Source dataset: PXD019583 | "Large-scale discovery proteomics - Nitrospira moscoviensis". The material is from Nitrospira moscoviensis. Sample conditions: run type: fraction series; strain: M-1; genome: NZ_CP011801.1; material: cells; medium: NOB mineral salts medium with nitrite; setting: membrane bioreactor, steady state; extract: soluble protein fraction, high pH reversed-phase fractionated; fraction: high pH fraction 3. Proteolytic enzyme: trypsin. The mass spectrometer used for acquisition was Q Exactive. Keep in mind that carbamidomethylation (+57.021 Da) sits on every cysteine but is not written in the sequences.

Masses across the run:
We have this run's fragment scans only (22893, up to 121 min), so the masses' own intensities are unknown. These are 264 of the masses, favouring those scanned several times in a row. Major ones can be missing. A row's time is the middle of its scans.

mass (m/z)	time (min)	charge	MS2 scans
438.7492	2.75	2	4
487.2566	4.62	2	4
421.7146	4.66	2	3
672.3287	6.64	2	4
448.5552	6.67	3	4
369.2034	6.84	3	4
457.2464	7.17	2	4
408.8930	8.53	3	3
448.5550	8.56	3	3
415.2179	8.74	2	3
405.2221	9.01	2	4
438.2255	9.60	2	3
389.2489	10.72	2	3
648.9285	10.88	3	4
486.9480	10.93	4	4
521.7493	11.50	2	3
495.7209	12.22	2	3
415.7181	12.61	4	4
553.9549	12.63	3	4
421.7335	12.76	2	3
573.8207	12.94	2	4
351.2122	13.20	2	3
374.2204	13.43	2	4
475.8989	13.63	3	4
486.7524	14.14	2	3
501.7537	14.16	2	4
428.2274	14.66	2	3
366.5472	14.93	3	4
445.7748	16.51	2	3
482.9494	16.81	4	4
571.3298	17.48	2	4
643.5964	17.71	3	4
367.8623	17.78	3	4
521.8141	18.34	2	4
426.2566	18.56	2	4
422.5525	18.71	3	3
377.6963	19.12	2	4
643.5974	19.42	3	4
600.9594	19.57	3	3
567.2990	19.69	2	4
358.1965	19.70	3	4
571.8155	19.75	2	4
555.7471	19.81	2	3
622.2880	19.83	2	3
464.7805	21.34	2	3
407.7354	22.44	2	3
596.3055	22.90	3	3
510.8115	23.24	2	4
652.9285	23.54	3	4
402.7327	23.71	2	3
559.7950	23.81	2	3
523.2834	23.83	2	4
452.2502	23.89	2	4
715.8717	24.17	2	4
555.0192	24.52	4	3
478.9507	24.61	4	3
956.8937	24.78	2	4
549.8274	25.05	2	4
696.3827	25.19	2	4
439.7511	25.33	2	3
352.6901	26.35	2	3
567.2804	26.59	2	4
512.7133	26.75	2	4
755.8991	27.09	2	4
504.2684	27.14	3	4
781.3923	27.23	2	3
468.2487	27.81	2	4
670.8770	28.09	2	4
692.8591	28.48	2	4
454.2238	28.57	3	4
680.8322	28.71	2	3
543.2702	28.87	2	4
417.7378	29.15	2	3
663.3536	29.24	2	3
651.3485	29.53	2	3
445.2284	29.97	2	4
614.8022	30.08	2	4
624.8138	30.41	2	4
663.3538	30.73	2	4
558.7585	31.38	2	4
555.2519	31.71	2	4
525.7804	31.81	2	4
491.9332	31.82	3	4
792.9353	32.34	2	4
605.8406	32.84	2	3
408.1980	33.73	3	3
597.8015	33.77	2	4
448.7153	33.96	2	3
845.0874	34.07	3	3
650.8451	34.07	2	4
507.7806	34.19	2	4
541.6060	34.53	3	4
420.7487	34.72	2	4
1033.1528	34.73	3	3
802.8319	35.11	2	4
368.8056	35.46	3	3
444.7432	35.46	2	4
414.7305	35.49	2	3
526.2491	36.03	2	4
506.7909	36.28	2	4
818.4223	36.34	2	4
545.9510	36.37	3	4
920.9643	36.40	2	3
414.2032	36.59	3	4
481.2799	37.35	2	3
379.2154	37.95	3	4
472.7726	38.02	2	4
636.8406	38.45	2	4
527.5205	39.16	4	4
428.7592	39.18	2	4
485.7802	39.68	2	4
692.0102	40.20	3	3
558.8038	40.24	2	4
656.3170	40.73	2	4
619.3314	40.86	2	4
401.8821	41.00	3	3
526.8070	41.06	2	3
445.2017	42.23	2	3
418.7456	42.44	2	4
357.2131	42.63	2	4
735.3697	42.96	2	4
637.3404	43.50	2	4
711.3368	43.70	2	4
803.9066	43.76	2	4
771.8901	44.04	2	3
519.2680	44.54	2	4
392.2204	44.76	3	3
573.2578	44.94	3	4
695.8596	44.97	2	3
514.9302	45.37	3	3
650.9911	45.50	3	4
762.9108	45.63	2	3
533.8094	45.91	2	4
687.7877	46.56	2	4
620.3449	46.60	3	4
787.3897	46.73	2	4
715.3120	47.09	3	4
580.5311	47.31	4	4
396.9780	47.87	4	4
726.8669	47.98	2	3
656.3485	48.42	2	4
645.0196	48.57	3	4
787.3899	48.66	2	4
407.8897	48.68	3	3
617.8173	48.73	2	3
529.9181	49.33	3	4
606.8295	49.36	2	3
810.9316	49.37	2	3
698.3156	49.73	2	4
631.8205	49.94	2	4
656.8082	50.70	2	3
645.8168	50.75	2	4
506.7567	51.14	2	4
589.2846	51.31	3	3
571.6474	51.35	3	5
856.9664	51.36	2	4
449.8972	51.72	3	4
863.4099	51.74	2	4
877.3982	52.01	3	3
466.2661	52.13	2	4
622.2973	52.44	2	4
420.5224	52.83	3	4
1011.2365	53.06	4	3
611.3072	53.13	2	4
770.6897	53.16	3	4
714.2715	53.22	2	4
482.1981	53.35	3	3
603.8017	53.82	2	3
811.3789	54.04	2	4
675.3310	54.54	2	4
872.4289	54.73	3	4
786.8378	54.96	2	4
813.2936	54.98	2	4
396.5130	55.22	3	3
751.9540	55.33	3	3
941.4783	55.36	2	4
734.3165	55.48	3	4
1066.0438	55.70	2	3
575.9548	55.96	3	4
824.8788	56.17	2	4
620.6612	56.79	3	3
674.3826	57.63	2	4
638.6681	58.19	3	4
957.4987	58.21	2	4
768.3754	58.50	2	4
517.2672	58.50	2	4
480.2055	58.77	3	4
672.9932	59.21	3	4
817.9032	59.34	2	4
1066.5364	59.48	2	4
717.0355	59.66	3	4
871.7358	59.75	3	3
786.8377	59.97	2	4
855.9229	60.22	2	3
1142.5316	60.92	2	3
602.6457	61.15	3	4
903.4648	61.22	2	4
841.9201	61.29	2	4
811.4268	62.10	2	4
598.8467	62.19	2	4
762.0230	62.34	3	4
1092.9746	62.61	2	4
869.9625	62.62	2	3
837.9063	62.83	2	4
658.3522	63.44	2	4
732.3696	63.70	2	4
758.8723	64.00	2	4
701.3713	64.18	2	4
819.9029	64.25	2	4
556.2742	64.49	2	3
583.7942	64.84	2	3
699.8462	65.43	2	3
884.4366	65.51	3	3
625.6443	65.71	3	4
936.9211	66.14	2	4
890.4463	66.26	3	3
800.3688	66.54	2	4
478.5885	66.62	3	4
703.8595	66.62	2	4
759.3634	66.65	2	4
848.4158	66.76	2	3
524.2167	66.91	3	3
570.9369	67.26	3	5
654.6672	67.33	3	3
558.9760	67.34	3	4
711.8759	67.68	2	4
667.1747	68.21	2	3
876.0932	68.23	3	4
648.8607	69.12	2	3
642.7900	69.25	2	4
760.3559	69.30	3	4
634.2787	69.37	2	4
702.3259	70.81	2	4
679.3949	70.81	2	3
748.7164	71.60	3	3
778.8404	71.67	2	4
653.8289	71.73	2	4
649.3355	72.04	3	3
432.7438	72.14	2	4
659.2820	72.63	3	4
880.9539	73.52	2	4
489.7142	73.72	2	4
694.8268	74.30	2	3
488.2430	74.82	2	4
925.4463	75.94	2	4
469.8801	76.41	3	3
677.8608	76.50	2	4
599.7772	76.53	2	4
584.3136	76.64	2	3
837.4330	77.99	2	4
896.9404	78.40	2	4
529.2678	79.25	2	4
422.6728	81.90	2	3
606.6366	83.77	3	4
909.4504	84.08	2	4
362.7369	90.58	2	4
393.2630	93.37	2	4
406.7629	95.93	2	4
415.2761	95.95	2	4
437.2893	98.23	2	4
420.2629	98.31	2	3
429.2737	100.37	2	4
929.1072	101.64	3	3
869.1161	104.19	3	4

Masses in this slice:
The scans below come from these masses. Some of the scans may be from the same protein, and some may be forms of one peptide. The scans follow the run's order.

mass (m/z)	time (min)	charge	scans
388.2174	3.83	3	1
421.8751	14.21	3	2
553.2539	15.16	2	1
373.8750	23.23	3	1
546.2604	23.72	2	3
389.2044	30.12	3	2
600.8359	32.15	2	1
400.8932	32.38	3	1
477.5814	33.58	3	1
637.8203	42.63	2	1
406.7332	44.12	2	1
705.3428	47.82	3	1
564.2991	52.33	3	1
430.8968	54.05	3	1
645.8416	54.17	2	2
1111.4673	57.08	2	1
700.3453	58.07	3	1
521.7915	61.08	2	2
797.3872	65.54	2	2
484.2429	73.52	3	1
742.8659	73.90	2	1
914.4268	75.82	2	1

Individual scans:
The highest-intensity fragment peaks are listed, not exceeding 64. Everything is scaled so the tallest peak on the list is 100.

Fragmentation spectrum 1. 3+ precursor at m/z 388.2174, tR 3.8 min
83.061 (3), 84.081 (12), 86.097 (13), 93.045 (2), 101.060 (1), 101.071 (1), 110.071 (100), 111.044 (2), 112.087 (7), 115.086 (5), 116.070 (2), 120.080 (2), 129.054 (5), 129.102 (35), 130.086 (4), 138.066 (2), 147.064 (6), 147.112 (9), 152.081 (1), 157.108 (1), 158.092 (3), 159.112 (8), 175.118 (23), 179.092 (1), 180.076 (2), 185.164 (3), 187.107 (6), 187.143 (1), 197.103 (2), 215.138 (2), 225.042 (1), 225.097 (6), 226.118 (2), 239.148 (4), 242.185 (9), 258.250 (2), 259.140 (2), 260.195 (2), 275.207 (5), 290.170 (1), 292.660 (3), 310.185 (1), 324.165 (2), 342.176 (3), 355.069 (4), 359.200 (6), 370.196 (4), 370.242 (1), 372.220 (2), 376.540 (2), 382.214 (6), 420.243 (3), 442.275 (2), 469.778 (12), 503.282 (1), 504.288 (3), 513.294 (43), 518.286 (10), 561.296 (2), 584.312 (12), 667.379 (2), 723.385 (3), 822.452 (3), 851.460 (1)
Fragment matches: 175.118 y1, 359.200 y3, 584.312 y5, 292.660 y5++, 420.243 y7++, 469.778 y8++, 513.294 y9++, 225.097 b2, 324.165 b3, 290.170 b5++, 157.108 y1-H2O, 158.092 y1-NH3, 342.176 y3-NH3, 723.385 y6-NH3, 822.452 y7-NH3, 504.288 y9-H2O++, 197.103 a2, 382.214 parent-H2O+++, 159.112 internal SV-CO, 187.107 internal SV, 226.118 internal PQ, 442.275 internal SVVR, 101.071 Imm-Q, 110.071 Imm-H, 112.087 Imm-R-NH3
Putative peptide: HSVVRPQPSR, 0.99
Source protein: Ribosomal RNA small subunit methyltransferase E (NITMOv2_2478, A0A0K2GD58)

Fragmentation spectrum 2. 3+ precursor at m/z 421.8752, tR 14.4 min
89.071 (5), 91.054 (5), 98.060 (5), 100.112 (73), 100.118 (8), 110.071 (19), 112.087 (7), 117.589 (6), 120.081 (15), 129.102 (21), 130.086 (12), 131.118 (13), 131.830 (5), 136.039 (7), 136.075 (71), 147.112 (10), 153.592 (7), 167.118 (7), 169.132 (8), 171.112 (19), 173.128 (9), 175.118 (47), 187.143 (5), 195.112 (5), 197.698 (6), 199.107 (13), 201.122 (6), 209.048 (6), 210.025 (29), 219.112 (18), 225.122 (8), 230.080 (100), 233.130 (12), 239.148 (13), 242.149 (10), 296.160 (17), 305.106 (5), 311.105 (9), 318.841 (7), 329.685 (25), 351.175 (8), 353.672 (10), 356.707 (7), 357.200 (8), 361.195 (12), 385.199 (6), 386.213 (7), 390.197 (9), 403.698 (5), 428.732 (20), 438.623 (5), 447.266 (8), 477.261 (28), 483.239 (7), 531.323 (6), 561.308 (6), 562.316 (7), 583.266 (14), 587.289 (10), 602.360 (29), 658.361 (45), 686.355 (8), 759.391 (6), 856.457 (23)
Fragment matches: 175.118 y1, 447.266 y4, 561.308 y5, 658.361 y6, 329.685 y6++, 856.457 y8, 428.732 y8++, 477.261 y9++, 311.105 b2, 296.160 internal PPT, 112.087 Imm-R-NH3, 136.075 Imm-Y
Putative peptide: YM[+15.9949]PPTPNSGKR, 0.99
Source protein: Lipoprotein (NITMOv2_2289, A0A0K2GCM1)

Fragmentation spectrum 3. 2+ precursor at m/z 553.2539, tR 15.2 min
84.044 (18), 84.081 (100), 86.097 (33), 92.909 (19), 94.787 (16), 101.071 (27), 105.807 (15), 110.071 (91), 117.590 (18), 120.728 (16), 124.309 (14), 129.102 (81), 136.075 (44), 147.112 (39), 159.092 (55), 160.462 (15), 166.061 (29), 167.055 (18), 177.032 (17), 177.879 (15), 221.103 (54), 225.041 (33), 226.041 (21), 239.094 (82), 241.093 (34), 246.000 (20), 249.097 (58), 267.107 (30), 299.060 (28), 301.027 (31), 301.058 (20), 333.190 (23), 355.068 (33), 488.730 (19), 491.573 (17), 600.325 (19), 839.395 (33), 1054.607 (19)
Fragment matches: 147.112 y1, 333.190 y2, 839.395 y7, 488.730 y8++, 267.107 b2, 129.102 y1-H2O, 249.097 b2-H2O, 84.044 Imm-E-H2O, 84.081 Imm-K-NH3, 101.071 Imm-Q, 110.071 Imm-H, 136.075 Imm-Y, 159.092 Imm-W
Putative peptide: EHGGTYQWK, 0.99
Source protein: SnoaL-like domain-containing protein (NITMOv2_1450, A0A0K2GBB4)

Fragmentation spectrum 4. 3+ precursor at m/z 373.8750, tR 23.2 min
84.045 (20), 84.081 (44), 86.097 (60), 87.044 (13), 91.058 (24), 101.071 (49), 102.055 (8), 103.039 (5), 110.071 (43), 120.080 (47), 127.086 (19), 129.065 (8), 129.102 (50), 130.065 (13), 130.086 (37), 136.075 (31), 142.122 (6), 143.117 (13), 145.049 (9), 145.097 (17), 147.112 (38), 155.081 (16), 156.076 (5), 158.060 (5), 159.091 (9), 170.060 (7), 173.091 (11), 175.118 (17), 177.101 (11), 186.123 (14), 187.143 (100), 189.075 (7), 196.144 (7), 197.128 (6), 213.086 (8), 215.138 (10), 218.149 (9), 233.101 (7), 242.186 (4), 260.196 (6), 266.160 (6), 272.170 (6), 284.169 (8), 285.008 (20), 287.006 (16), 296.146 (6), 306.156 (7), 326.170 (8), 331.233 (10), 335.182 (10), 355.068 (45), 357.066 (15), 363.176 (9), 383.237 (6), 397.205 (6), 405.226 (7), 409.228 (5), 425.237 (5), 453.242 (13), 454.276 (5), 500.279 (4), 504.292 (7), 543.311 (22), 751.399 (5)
Fragment matches: 147.112 y1, 218.149 y2, 331.233 y3, 543.311 y5, 751.399 y7, 453.242 y9++, 215.138 b2, 129.102 y1-H2O, 130.086 y1-NH3, 197.128 b2-H2O, 187.143 a2, 306.156 internal PAH, 326.170 internal PDL, 363.176 internal GPAH, 397.205 internal PDLA, 84.081 Imm-K-NH3, 86.097 Imm-L/I, 110.071 Imm-H
Putative peptide: TLGPAHPDLAK, 0.99
Source protein: Uncharacterized protein (NITMOv2_4807, A0A0K2GJP3)

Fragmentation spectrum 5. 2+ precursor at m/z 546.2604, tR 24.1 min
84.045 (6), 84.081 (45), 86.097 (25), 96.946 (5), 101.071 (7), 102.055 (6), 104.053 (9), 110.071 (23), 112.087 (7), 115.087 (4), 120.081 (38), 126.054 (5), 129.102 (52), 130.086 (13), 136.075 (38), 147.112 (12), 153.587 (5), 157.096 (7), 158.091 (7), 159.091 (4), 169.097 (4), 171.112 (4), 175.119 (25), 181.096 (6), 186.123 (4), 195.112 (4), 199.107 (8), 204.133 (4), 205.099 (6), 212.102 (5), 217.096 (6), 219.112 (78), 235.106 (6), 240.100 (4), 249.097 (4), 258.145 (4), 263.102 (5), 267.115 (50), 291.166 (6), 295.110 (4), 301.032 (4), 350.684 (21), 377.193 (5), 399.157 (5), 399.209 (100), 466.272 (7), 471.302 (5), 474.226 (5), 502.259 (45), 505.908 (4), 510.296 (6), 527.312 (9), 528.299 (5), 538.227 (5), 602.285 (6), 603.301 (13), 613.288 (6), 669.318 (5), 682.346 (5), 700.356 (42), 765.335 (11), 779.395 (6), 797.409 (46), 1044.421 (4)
Fragment matches: 147.112 y1, 204.133 y2, 291.166 y3, 502.259 y5, 603.301 y6, 700.356 y7, 350.684 y7++, 797.409 y8, 399.209 y8++, 295.110 b2, 129.102 y1-H2O, 130.086 y1-NH3, 186.123 y2-H2O, 682.346 y7-H2O, 779.395 y8-H2O, 267.115 a2, 171.112 internal PT-CO, 181.096 internal PT-H2O, 195.112 internal PP, 199.107 internal PT, 212.102 internal PN, 84.081 Imm-K-NH3, 104.053 Imm-M, 136.075 Imm-Y
Putative peptide: YMPPTPNSGK, 0.99
Source protein: Lipoprotein (NITMOv2_2289, A0A0K2GCM1)

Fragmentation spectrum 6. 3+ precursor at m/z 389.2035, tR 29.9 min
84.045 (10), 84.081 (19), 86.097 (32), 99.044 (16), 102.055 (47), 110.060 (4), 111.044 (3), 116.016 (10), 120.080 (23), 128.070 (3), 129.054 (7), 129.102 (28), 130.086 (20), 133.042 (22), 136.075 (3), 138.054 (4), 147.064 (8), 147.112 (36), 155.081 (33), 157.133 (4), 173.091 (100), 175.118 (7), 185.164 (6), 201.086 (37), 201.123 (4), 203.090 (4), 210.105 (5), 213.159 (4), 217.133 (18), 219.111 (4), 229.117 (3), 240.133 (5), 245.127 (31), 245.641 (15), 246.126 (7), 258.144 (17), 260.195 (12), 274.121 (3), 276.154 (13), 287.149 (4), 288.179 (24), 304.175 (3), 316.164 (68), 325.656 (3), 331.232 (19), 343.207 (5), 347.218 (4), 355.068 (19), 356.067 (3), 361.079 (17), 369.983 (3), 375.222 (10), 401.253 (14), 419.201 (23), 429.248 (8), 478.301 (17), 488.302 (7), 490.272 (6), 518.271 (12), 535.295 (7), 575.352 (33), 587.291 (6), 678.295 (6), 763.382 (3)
Fragment matches: 147.112 y1, 276.154 y2, 375.222 y3, 488.302 y4, 304.175 b2, 419.201 b3, 210.105 b3++, 518.271 b4, 678.295 b5, 129.102 y1-H2O, 130.086 y1-NH3, 258.144 y2-H2O, 287.149 b2-NH3, 490.272 a4, 84.045 Imm-E-H2O, 84.081 Imm-K-NH3, 86.097 Imm-L/I, 102.055 Imm-E, 120.080 Imm-F, 133.042 Imm-C(cam)
Putative peptide: FRDVCLVEK, 0.99
Source protein: Uncharacterized protein (NITMOv2_1130, A0A0K2G9B3)

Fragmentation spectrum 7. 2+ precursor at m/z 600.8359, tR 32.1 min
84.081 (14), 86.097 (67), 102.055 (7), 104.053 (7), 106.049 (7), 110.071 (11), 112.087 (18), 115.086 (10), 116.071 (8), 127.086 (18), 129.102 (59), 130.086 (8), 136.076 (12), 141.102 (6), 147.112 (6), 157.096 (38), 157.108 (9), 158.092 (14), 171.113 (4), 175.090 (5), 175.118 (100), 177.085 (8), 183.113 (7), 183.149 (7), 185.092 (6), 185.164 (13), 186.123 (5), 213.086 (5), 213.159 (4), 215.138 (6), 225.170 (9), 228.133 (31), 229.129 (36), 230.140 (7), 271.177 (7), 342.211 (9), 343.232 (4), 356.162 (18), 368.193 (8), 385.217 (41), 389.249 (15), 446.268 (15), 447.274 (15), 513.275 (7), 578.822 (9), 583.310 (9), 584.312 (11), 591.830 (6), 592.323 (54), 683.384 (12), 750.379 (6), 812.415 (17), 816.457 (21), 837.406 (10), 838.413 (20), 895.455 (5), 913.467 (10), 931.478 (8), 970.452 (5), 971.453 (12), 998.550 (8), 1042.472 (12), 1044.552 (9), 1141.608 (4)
Fragment matches: 175.118 y1, 389.249 y3, 816.457 y7, 931.478 y8, 385.217 b3, 513.275 b4, 584.312 b5, 683.384 b6, 812.415 b7, 913.467 b8, 157.108 y1-H2O, 158.092 y1-NH3, 271.177 y2-NH3, 368.193 b3-NH3, 895.455 b8-H2O, 591.830 parent-H2O++, 592.323 parent-NH3++, 171.113 internal AV, 215.138 internal TL, 86.097 Imm-L/I, 102.055 Imm-E, 112.087 Imm-R-NH3
Putative peptide: RIDQAVETLR, 0.99
Source protein: Nuclear transport factor 2 family protein (NITMOv2_4187, A0A0K2GIX1)

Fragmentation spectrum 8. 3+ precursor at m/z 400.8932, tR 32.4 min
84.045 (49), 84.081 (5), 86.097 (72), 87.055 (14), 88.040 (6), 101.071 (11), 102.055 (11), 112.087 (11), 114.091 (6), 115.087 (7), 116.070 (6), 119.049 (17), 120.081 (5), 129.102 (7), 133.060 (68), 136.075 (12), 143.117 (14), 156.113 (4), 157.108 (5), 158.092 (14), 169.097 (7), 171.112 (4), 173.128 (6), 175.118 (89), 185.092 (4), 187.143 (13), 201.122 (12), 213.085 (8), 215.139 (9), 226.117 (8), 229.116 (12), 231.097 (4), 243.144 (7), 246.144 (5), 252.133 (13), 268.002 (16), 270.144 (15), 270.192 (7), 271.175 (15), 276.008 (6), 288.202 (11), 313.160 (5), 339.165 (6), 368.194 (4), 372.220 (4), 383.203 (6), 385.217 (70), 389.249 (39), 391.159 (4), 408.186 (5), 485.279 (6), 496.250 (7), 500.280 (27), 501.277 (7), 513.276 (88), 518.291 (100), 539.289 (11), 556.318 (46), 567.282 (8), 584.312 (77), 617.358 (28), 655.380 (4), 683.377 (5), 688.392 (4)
Same neutral mass as scan 7, in a different charge state and at about the same time. Recurring here: that scan's b3, b4, b5, b6, y1 and y3.
Fragment matches: 175.118 y1, 288.202 y2, 389.249 y3, 518.291 y4, 617.358 y5, 688.392 y6, 270.192 b2, 385.217 b3, 513.276 b4, 584.312 b5, 683.377 b6, 157.108 y1-H2O, 158.092 y1-NH3, 271.175 y2-NH3, 372.220 y3-NH3, 500.280 y4-H2O, 368.194 b3-NH3, 496.250 b4-NH3, 567.282 b5-NH3, 485.279 a4, 556.318 a5, 143.117 internal AV-CO, 171.112 internal AV, 187.143 internal TL-CO, 201.122 internal ID-CO, 213.085 internal ET-H2O, 215.139 internal TL, 229.116 internal ID, 231.097 internal ET, 84.045 Imm-E-H2O, 86.097 Imm-L/I, 88.040 Imm-D, 101.071 Imm-Q, 102.055 Imm-E, 112.087 Imm-R-NH3
Putative peptide: RIDQAVETLR, 0.99
Source protein: Nuclear transport factor 2 family protein (NITMOv2_4187, A0A0K2GIX1)

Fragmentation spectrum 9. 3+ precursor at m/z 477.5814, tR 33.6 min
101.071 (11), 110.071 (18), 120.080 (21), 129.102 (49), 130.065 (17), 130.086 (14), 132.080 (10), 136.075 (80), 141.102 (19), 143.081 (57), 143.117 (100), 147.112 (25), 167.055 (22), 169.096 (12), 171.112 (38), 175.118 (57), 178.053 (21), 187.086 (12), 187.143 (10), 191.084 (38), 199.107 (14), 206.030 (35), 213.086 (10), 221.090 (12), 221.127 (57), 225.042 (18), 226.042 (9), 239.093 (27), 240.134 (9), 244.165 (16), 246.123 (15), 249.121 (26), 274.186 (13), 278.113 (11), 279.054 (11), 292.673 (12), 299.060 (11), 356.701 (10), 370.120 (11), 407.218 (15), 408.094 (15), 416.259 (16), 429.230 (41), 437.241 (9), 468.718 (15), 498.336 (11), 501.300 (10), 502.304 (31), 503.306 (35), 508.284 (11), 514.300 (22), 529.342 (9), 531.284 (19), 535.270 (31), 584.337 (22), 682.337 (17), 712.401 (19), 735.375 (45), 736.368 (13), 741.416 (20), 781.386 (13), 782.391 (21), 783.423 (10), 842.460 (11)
Fragment matches: 175.118 y1, 429.230 y7++, 535.270 y9++, 249.121 b2, 221.127 a2, 101.071 Imm-Q, 120.080 Imm-F
Putative peptide: TFIPDTPEAQRR, 0.90
Source protein: Transcriptional regulator, NifA subfamily, Fis Family (NITMOv2_4005, A0A0K2GHP8)

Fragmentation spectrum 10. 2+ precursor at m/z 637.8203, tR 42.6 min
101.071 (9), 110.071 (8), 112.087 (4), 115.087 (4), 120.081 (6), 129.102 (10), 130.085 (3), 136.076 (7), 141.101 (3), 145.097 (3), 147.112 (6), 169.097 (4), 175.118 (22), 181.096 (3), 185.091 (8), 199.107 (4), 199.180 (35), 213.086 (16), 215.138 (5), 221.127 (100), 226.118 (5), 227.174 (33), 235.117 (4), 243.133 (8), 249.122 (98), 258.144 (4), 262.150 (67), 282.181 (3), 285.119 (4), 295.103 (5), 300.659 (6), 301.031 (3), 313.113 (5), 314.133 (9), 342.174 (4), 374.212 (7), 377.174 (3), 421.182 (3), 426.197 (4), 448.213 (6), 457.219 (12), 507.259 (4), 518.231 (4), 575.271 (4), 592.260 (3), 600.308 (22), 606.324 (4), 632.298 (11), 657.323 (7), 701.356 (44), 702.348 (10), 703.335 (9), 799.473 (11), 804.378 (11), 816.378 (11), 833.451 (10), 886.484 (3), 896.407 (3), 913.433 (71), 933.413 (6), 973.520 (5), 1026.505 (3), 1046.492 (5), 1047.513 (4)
Against scan 9, the neutral mass is about 156.10 Da lighter. The peaks in common include scan 9's b2 and y1. Shifted by that mass, divided by the ion's charge: that scan's y9++ to 457.219 (y8++ here).
Fragment matches: 175.118 y1, 374.212 y3, 600.308 y5, 300.659 y5++, 701.356 y6, 816.378 y7, 913.433 y8, 457.219 y8++, 1026.505 y9, 249.122 b2, 342.174 y6-H2O++, 896.407 y8-NH3, 448.213 y8-H2O++, 657.323 b6-H2O, 221.127 a2, 181.096 internal TP-H2O, 185.091 internal PD-CO, 199.107 internal TP, 213.086 internal PD, 314.133 internal PDT, 426.197 internal PEAQ, 101.071 Imm-Q, 112.087 Imm-R-NH3, 120.081 Imm-F
Putative peptide: TFIPDTPEAQR, 0.99
Source protein: Transcriptional regulator, NifA subfamily, Fis Family (NITMOv2_4005, A0A0K2GHP8)

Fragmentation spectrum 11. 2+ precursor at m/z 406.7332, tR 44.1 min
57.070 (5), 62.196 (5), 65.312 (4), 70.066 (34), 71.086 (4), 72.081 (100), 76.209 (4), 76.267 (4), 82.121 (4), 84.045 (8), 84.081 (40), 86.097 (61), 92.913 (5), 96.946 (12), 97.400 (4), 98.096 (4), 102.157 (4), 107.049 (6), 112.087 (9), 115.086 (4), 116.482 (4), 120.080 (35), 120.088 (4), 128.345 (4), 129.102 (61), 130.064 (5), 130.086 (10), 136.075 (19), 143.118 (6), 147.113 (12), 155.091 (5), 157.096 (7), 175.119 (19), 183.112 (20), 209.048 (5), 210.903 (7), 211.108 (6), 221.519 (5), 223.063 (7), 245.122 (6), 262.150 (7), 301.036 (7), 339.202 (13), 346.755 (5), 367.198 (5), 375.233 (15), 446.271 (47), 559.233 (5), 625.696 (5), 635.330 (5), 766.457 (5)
Fragment matches: 175.119 y1, 262.150 y2, 375.233 y3, 446.271 y4, 211.108 b2, 367.198 b4, 245.122 y2-NH3, 84.045 a1, 183.112 a2, 339.202 a4, 129.102 internal VG-CO, 157.096 internal VG, 72.081 Imm-V, 86.097 Imm-L/I, 112.087 Imm-R-NH3
Putative peptide: [-17.0265]-QVGVALSR, 0.99
Source protein: Uncharacterized protein (NITMOv2_4807, A0A0K2GJP3)

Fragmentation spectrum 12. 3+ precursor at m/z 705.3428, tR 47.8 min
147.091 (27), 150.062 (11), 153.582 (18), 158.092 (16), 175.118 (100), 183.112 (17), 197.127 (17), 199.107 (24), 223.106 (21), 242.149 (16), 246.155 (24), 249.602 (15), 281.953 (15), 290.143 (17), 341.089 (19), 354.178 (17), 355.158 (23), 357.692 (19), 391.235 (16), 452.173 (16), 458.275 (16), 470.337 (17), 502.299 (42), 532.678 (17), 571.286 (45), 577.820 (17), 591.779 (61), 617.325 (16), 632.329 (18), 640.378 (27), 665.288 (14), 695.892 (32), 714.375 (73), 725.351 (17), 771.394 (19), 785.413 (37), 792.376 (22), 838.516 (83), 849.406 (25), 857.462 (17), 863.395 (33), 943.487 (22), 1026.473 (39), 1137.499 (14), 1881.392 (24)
Fragment matches: 175.118 y1, 290.143 y2, 502.299 y4, 617.325 y5, 714.375 y6, 357.692 y6++, 785.413 y7, 943.487 y9, 725.351 b6, 158.092 y1-NH3, 863.395 y16-H2O++, 354.178 b3-NH3, 355.158 internal PEQ
Putative peptide: KQNPEQIADM[+15.9949]SAAPDVLDR, 0.90
Source protein: Uncharacterized protein (NITMOv2_0666, A0A0K2G911)

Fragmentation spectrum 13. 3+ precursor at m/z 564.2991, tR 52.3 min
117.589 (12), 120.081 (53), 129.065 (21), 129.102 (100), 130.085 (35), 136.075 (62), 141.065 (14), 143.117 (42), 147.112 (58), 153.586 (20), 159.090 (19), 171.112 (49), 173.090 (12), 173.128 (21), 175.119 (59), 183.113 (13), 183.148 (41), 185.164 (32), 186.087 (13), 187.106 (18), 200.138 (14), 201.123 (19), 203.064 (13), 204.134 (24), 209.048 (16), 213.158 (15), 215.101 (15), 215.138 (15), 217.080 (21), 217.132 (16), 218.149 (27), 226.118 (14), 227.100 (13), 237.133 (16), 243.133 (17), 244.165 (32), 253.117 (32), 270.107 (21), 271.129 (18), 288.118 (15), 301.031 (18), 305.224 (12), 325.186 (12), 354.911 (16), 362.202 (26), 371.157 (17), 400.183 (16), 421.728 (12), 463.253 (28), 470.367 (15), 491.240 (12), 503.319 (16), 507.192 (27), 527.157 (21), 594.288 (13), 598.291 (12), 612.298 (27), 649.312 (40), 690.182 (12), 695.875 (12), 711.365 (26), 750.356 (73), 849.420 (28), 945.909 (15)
Fragment matches: 147.112 y1, 204.134 y2, 362.202 y4, 463.253 y5, 649.312 y7, 750.356 y8, 849.420 y9, 171.112 b2, 129.102 y1-H2O, 130.085 y1-NH3, 187.106 y2-NH3, 173.090 y4-NH3++, 325.186 b4-H2O, 612.298 b7-H2O, 711.365 b8-H2O, 143.117 a2, 270.107 internal ATD-H2O, 288.118 internal ATD
Putative peptide: VAATDATVLVTGETGTGK, 0.90
Source protein: Transcriptional regulator, NifA subfamily, Fis Family (NITMOv2_4005, A0A0K2GHP8)

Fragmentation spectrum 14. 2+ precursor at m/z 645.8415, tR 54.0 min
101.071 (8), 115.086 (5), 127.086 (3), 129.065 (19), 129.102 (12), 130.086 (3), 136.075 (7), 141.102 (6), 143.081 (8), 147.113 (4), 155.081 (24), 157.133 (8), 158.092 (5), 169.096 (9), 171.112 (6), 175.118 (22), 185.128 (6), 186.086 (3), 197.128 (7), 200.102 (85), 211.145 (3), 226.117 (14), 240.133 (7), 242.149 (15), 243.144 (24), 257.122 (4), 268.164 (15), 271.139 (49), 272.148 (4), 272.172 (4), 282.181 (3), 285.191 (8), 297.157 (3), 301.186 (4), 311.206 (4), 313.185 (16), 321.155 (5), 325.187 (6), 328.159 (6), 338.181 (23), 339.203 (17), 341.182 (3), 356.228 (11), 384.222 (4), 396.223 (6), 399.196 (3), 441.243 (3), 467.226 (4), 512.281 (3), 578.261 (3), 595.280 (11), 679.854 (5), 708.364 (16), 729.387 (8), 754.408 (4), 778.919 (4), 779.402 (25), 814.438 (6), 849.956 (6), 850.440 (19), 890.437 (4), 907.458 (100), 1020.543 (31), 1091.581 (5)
Fragment matches: 175.118 y1, 338.181 y2, 467.226 y3, 595.280 y4, 708.364 y5, 779.402 y6, 850.440 y7, 907.458 y8, 1020.543 y9, 1091.581 y10, 129.065 b2, 200.102 b3, 271.139 b4, 384.222 b5, 441.243 b6, 512.281 b7, 158.092 y1-NH3, 321.155 y2-NH3, 890.437 y8-NH3, 101.071 a2, 243.144 a4, 356.228 a5, 115.086 internal AA-CO, 143.081 internal AA, 157.133 internal AL-CO, 171.112 internal LG, 185.128 internal AL, 242.149 internal IQ, 313.185 internal AIQ, 136.075 Imm-Y
Putative peptide: GAAALGAAIQEYR, 0.99
Source protein: Uncharacterized protein (NITMOv2_1130, A0A0K2G9B3)

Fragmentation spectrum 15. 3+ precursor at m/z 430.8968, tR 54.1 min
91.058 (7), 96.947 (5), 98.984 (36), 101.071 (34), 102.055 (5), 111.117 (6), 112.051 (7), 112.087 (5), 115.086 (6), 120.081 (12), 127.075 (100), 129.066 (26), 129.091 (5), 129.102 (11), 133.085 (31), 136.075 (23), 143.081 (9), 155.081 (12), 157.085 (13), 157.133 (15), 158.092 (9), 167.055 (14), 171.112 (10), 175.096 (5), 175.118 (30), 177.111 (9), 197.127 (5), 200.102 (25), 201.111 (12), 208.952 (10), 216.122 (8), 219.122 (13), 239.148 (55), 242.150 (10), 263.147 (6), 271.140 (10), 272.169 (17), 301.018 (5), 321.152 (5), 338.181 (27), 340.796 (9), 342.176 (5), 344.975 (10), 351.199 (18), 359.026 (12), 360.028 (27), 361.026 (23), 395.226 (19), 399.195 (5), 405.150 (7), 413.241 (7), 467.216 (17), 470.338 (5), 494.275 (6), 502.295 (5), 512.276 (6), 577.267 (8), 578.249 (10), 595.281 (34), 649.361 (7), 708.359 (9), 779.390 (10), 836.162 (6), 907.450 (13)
Same neutral mass as scan 14, at another charge and at about the same time. Recurring here: that scan's b7, y1, y2, y3, y4, y5, y6 and y8.
Fragment matches: 175.118 y1, 338.181 y2, 467.216 y3, 595.281 y4, 708.359 y5, 779.390 y6, 907.450 y8, 129.066 b2, 200.102 b3, 271.140 b4, 512.276 b7, 158.092 y1-NH3, 321.152 y2-NH3, 577.267 y4-H2O, 578.249 y4-NH3, 494.275 b7-H2O, 101.071 a2, 242.150 internal ALG, 102.055 Imm-E, 112.087 Imm-R-NH3, 136.075 Imm-Y
Putative peptide: GAAALGAAIQEYR, 0.99
Source protein: Uncharacterized protein (NITMOv2_1130, A0A0K2G9B3)

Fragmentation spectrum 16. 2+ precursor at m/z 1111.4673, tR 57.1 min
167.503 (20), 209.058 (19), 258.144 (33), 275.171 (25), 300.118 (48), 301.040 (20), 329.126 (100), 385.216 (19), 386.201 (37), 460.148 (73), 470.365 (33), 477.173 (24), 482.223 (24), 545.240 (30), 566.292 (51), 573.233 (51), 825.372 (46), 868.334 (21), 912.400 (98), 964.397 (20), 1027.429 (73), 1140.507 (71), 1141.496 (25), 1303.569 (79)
Fragment matches: 275.171 y2, 566.292 y4, 825.372 y7, 912.400 y8, 1027.429 y9, 1140.507 y10, 1303.569 y11, 258.144 y2-NH3, 385.216 y3-H2O, 386.201 y3-NH3, 329.126 b3-H2O, 300.118 internal PSD, 460.148 internal CPSD, 573.233 internal PSDCL
Putative peptide: VSCPSDCLYLDSGSDYQQK, 0.90
Source protein: Uncharacterized protein (NITMOv2_0666, A0A0K2G911)

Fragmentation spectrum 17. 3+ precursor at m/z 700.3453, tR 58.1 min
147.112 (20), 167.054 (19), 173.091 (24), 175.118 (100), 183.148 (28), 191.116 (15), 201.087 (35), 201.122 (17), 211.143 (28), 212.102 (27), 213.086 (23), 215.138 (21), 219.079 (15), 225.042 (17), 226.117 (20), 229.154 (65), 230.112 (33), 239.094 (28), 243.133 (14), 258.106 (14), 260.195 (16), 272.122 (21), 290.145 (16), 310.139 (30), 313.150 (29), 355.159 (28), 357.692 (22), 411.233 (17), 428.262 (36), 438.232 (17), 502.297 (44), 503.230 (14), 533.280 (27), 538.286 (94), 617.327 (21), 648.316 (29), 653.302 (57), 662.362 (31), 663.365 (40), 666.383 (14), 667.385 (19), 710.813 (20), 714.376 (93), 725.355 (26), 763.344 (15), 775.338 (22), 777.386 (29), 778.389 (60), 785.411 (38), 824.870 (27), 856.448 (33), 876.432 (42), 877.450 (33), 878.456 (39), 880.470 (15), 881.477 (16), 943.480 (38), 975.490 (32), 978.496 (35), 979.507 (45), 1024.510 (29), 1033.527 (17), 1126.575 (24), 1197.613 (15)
Fragment matches: 175.118 y1, 290.145 y2, 502.297 y4, 617.327 y5, 714.376 y6, 357.692 y6++, 785.411 y7, 856.448 y8, 943.480 y9, 725.355 b6, 1024.510 b9, 226.117 b4-NH3++, 212.102 internal SAA-H2O, 230.112 internal SAA, 355.159 internal PEQ
Putative peptide: KQNPEQIADMSAAPDVLDR picked at isotope +1, 0.99
Source protein: Uncharacterized protein (NITMOv2_0666, A0A0K2G911)

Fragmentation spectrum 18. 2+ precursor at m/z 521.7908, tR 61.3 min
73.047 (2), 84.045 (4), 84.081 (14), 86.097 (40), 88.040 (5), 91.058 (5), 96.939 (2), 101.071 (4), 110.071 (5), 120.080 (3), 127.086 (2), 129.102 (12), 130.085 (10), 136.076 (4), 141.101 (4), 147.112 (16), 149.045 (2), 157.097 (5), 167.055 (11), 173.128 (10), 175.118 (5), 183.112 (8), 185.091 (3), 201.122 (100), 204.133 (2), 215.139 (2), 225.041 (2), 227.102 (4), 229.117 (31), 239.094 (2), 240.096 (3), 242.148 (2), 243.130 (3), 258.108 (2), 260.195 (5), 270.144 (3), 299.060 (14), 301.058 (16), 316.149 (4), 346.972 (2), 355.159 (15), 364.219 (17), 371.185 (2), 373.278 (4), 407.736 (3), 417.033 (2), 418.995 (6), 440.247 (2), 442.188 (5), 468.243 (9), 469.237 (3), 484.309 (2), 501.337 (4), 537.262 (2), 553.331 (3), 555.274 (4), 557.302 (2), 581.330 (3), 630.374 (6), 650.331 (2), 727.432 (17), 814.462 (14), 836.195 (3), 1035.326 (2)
Fragment matches: 147.112 y1, 260.195 y2, 373.278 y3, 501.337 y4, 630.374 y5, 727.432 y6, 364.219 y6++, 814.462 y7, 407.736 y7++, 229.117 b2, 316.149 b3, 129.102 y1-H2O, 130.085 y1-NH3, 484.309 y4-NH3, 88.040 a1, 201.122 a2, 157.097 internal SP-CO, 185.091 internal SP, 227.102 internal PE, 240.096 internal EQ-H2O, 242.148 internal QL, 258.108 internal EQ, 355.159 internal PEQ, 442.188 internal SPEQ, 468.243 internal PEQL, 581.330 internal PEQLL, 84.045 Imm-E-H2O, 84.081 Imm-K-NH3, 86.097 Imm-L/I, 101.071 Imm-Q
Putative peptide: DLSPEQLLK, 0.99
Source protein: N-acetyltransferase, GCN5-related (NITMOv2_0305, A0A0K2G712)

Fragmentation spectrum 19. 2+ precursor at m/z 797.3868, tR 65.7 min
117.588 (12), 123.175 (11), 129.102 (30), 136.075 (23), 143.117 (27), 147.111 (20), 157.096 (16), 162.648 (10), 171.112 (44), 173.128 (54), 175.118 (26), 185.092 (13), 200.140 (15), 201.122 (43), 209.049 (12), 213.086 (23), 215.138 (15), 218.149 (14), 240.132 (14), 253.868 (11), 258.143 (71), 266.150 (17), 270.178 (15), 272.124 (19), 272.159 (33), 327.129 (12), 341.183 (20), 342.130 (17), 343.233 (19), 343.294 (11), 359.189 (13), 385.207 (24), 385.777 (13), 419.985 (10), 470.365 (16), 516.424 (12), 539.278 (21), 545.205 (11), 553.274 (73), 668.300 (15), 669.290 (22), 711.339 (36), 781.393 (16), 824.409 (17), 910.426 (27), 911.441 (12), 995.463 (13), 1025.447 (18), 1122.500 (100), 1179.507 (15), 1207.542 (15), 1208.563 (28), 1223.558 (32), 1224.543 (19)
Fragment matches: 175.118 y1, 553.274 y5, 668.300 y6, 781.393 y7, 910.426 y8, 1025.447 y9, 1122.500 y10, 1223.558 y11, 201.122 b2, 258.143 b3, 240.132 b3-H2O, 173.128 a2, 143.117 internal LG-CO, 171.112 internal LG, 185.092 internal PD-CO, 213.086 internal PD, 215.138 internal IT, 272.159 internal GIT, 342.130 internal PDE, 136.075 Imm-Y
Putative peptide: SLGITPDEIDGTYGR, 0.99
Source protein: Transcriptional regulator, NifA subfamily, Fis Family (NITMOv2_4005, A0A0K2GHP8)

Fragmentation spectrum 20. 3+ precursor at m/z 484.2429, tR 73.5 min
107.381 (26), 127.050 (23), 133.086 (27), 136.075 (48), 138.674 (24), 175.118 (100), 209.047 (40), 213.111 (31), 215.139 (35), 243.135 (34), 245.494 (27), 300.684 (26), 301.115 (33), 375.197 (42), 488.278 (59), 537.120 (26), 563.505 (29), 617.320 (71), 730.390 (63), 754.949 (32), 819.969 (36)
Fragment matches: 175.118 y1, 375.197 y3, 488.278 y4, 617.320 y5, 301.115 b3, 215.139 internal LE-CO, 243.135 internal LE, 136.075 Imm-Y
Putative peptide: DGQAYSVLELAER, 0.90
Source protein: 2-oxoadipate dioxygenase/decarboxylase (NITMOv2_4410, A0A0K2GIL1)

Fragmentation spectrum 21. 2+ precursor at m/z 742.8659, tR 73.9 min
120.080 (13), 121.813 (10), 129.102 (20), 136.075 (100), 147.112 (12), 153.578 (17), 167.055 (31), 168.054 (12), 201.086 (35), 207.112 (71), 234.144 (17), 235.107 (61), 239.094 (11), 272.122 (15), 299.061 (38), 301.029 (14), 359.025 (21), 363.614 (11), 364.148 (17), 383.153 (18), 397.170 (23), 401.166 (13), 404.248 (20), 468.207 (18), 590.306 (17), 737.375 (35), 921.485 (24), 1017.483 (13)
Fragment matches: 147.112 y1, 234.144 y2, 404.248 y4, 590.306 y6, 737.375 y7, 235.107 b2, 364.148 b3, 129.102 y1-H2O, 207.112 a2, 201.086 internal AE, 272.122 internal AEA, 401.166 internal AEAE, 120.080 Imm-F, 136.075 Imm-Y
Putative peptide: YAEAEAIFADAVSK, 0.99
Source protein: Uncharacterized protein (NITMOv2_4807, A0A0K2GJP3)

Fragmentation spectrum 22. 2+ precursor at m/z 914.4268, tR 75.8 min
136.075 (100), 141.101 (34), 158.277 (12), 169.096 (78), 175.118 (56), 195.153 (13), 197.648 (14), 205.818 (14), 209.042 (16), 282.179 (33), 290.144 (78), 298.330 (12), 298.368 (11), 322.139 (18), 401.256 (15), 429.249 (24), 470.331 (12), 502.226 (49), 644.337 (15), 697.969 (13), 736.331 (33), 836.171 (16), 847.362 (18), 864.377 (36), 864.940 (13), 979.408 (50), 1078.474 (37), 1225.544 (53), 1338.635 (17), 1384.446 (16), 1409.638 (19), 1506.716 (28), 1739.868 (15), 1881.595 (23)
Fragment matches: 175.118 y1, 290.144 y2, 502.226 y4, 736.331 y6, 864.377 y7, 979.408 y8, 1078.474 y9, 1225.544 y10, 1338.635 y11, 1506.716 y13, 322.139 b3, 847.362 y7-NH3, 141.101 internal PA-CO, 169.096 internal PA, 282.179 internal PAL, 429.249 internal PALF, 136.075 Imm-Y
Putative peptide: TGYPALFVDQAYPDDR, 0.99
Source protein: 2-oxoadipate dioxygenase/decarboxylase (NITMOv2_4410, A0A0K2GIL1)

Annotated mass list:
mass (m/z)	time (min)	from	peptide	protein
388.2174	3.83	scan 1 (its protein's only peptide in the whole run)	HSVVRPQPSR	Ribosomal RNA small subunit methyltransferase E (A0A0K2GD58) (rests on one peptide)
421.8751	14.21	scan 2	YM[+15.9949]PPTPNSGKR	Lipoprotein (A0A0K2GCM1)
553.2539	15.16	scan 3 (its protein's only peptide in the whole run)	EHGGTYQWK	SnoaL-like domain-containing protein (A0A0K2GBB4) (rests on one peptide)
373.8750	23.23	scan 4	TLGPAHPDLAK	Uncharacterized protein (A0A0K2GJP3)
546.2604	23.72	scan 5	YMPPTPNSGK	Lipoprotein (A0A0K2GCM1)
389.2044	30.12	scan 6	FRDVCLVEK	Uncharacterized protein (A0A0K2G9B3)
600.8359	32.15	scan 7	RIDQAVETLR	Nuclear transport factor 2 family protein (A0A0K2GIX1)
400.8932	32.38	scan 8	RIDQAVETLR	Nuclear transport factor 2 family protein (A0A0K2GIX1)
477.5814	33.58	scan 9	TFIPDTPEAQRR	Transcriptional regulator, NifA subfamily, Fis Family (A0A0K2GHP8)
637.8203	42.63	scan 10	TFIPDTPEAQR	Transcriptional regulator, NifA subfamily, Fis Family (A0A0K2GHP8)
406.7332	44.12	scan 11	[-17.0265]-QVGVALSR	Uncharacterized protein (A0A0K2GJP3)
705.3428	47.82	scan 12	KQNPEQIADM[+15.9949]SAAPDVLDR	Uncharacterized protein (A0A0K2G911)
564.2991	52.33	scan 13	VAATDATVLVTGETGTGK	Transcriptional regulator, NifA subfamily, Fis Family (A0A0K2GHP8)
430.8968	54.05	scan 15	GAAALGAAIQEYR	Uncharacterized protein (A0A0K2G9B3)
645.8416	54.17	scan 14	GAAALGAAIQEYR	Uncharacterized protein (A0A0K2G9B3)
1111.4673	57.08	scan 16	VSCPSDCLYLDSGSDYQQK	Uncharacterized protein (A0A0K2G911)
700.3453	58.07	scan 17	KQNPEQIADMSAAPDVLDR picked at isotope +1	Uncharacterized protein (A0A0K2G911)
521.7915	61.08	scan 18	DLSPEQLLK	N-acetyltransferase, GCN5-related (A0A0K2G712)
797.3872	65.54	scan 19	SLGITPDEIDGTYGR	Transcriptional regulator, NifA subfamily, Fis Family (A0A0K2GHP8)
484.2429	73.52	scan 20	DGQAYSVLELAER	2-oxoadipate dioxygenase/decarboxylase (A0A0K2GIL1)
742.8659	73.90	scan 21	YAEAEAIFADAVSK	Uncharacterized protein (A0A0K2GJP3)
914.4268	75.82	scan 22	TGYPALFVDQAYPDDR	2-oxoadipate dioxygenase/decarboxylase (A0A0K2GIL1)

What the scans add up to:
- Scans 2 and 5: 2 peptides of Lipoprotein (NITMOv2_2289, A0A0K2GCM1). These scans cover residues 195-205 of its 205 residues.
- Scans 4, 11 and 21: 3 peptides of Uncharacterized protein (NITMOv2_4807, A0A0K2GJP3). These scans cover residues 40-53, 64-71 and 183-193 of its 226 residues.
- Scans 6, 14 and 15: 2 peptides of Uncharacterized protein (NITMOv2_1130, A0A0K2G9B3). These scans cover residues 20-28 and 73-85 of its 94 residues.
- Scans 9, 10, 13 and 19: 4 peptides of Transcriptional regulator, NifA subfamily, Fis Family (NITMOv2_4005, A0A0K2GHP8). These scans cover residues 379-405 and 507-524 of its 797 residues.
- Scans 12, 16 and 17: 2 peptides of Uncharacterized protein (NITMOv2_0666, A0A0K2G911). These scans cover residues 36-54 and 142-160 of its 232 residues.
- Scans 20 and 22: 2 peptides of 2-oxoadipate dioxygenase/decarboxylase (NITMOv2_4410, A0A0K2GIL1). These scans cover residues 84-99 and 164-176 of its 198 residues.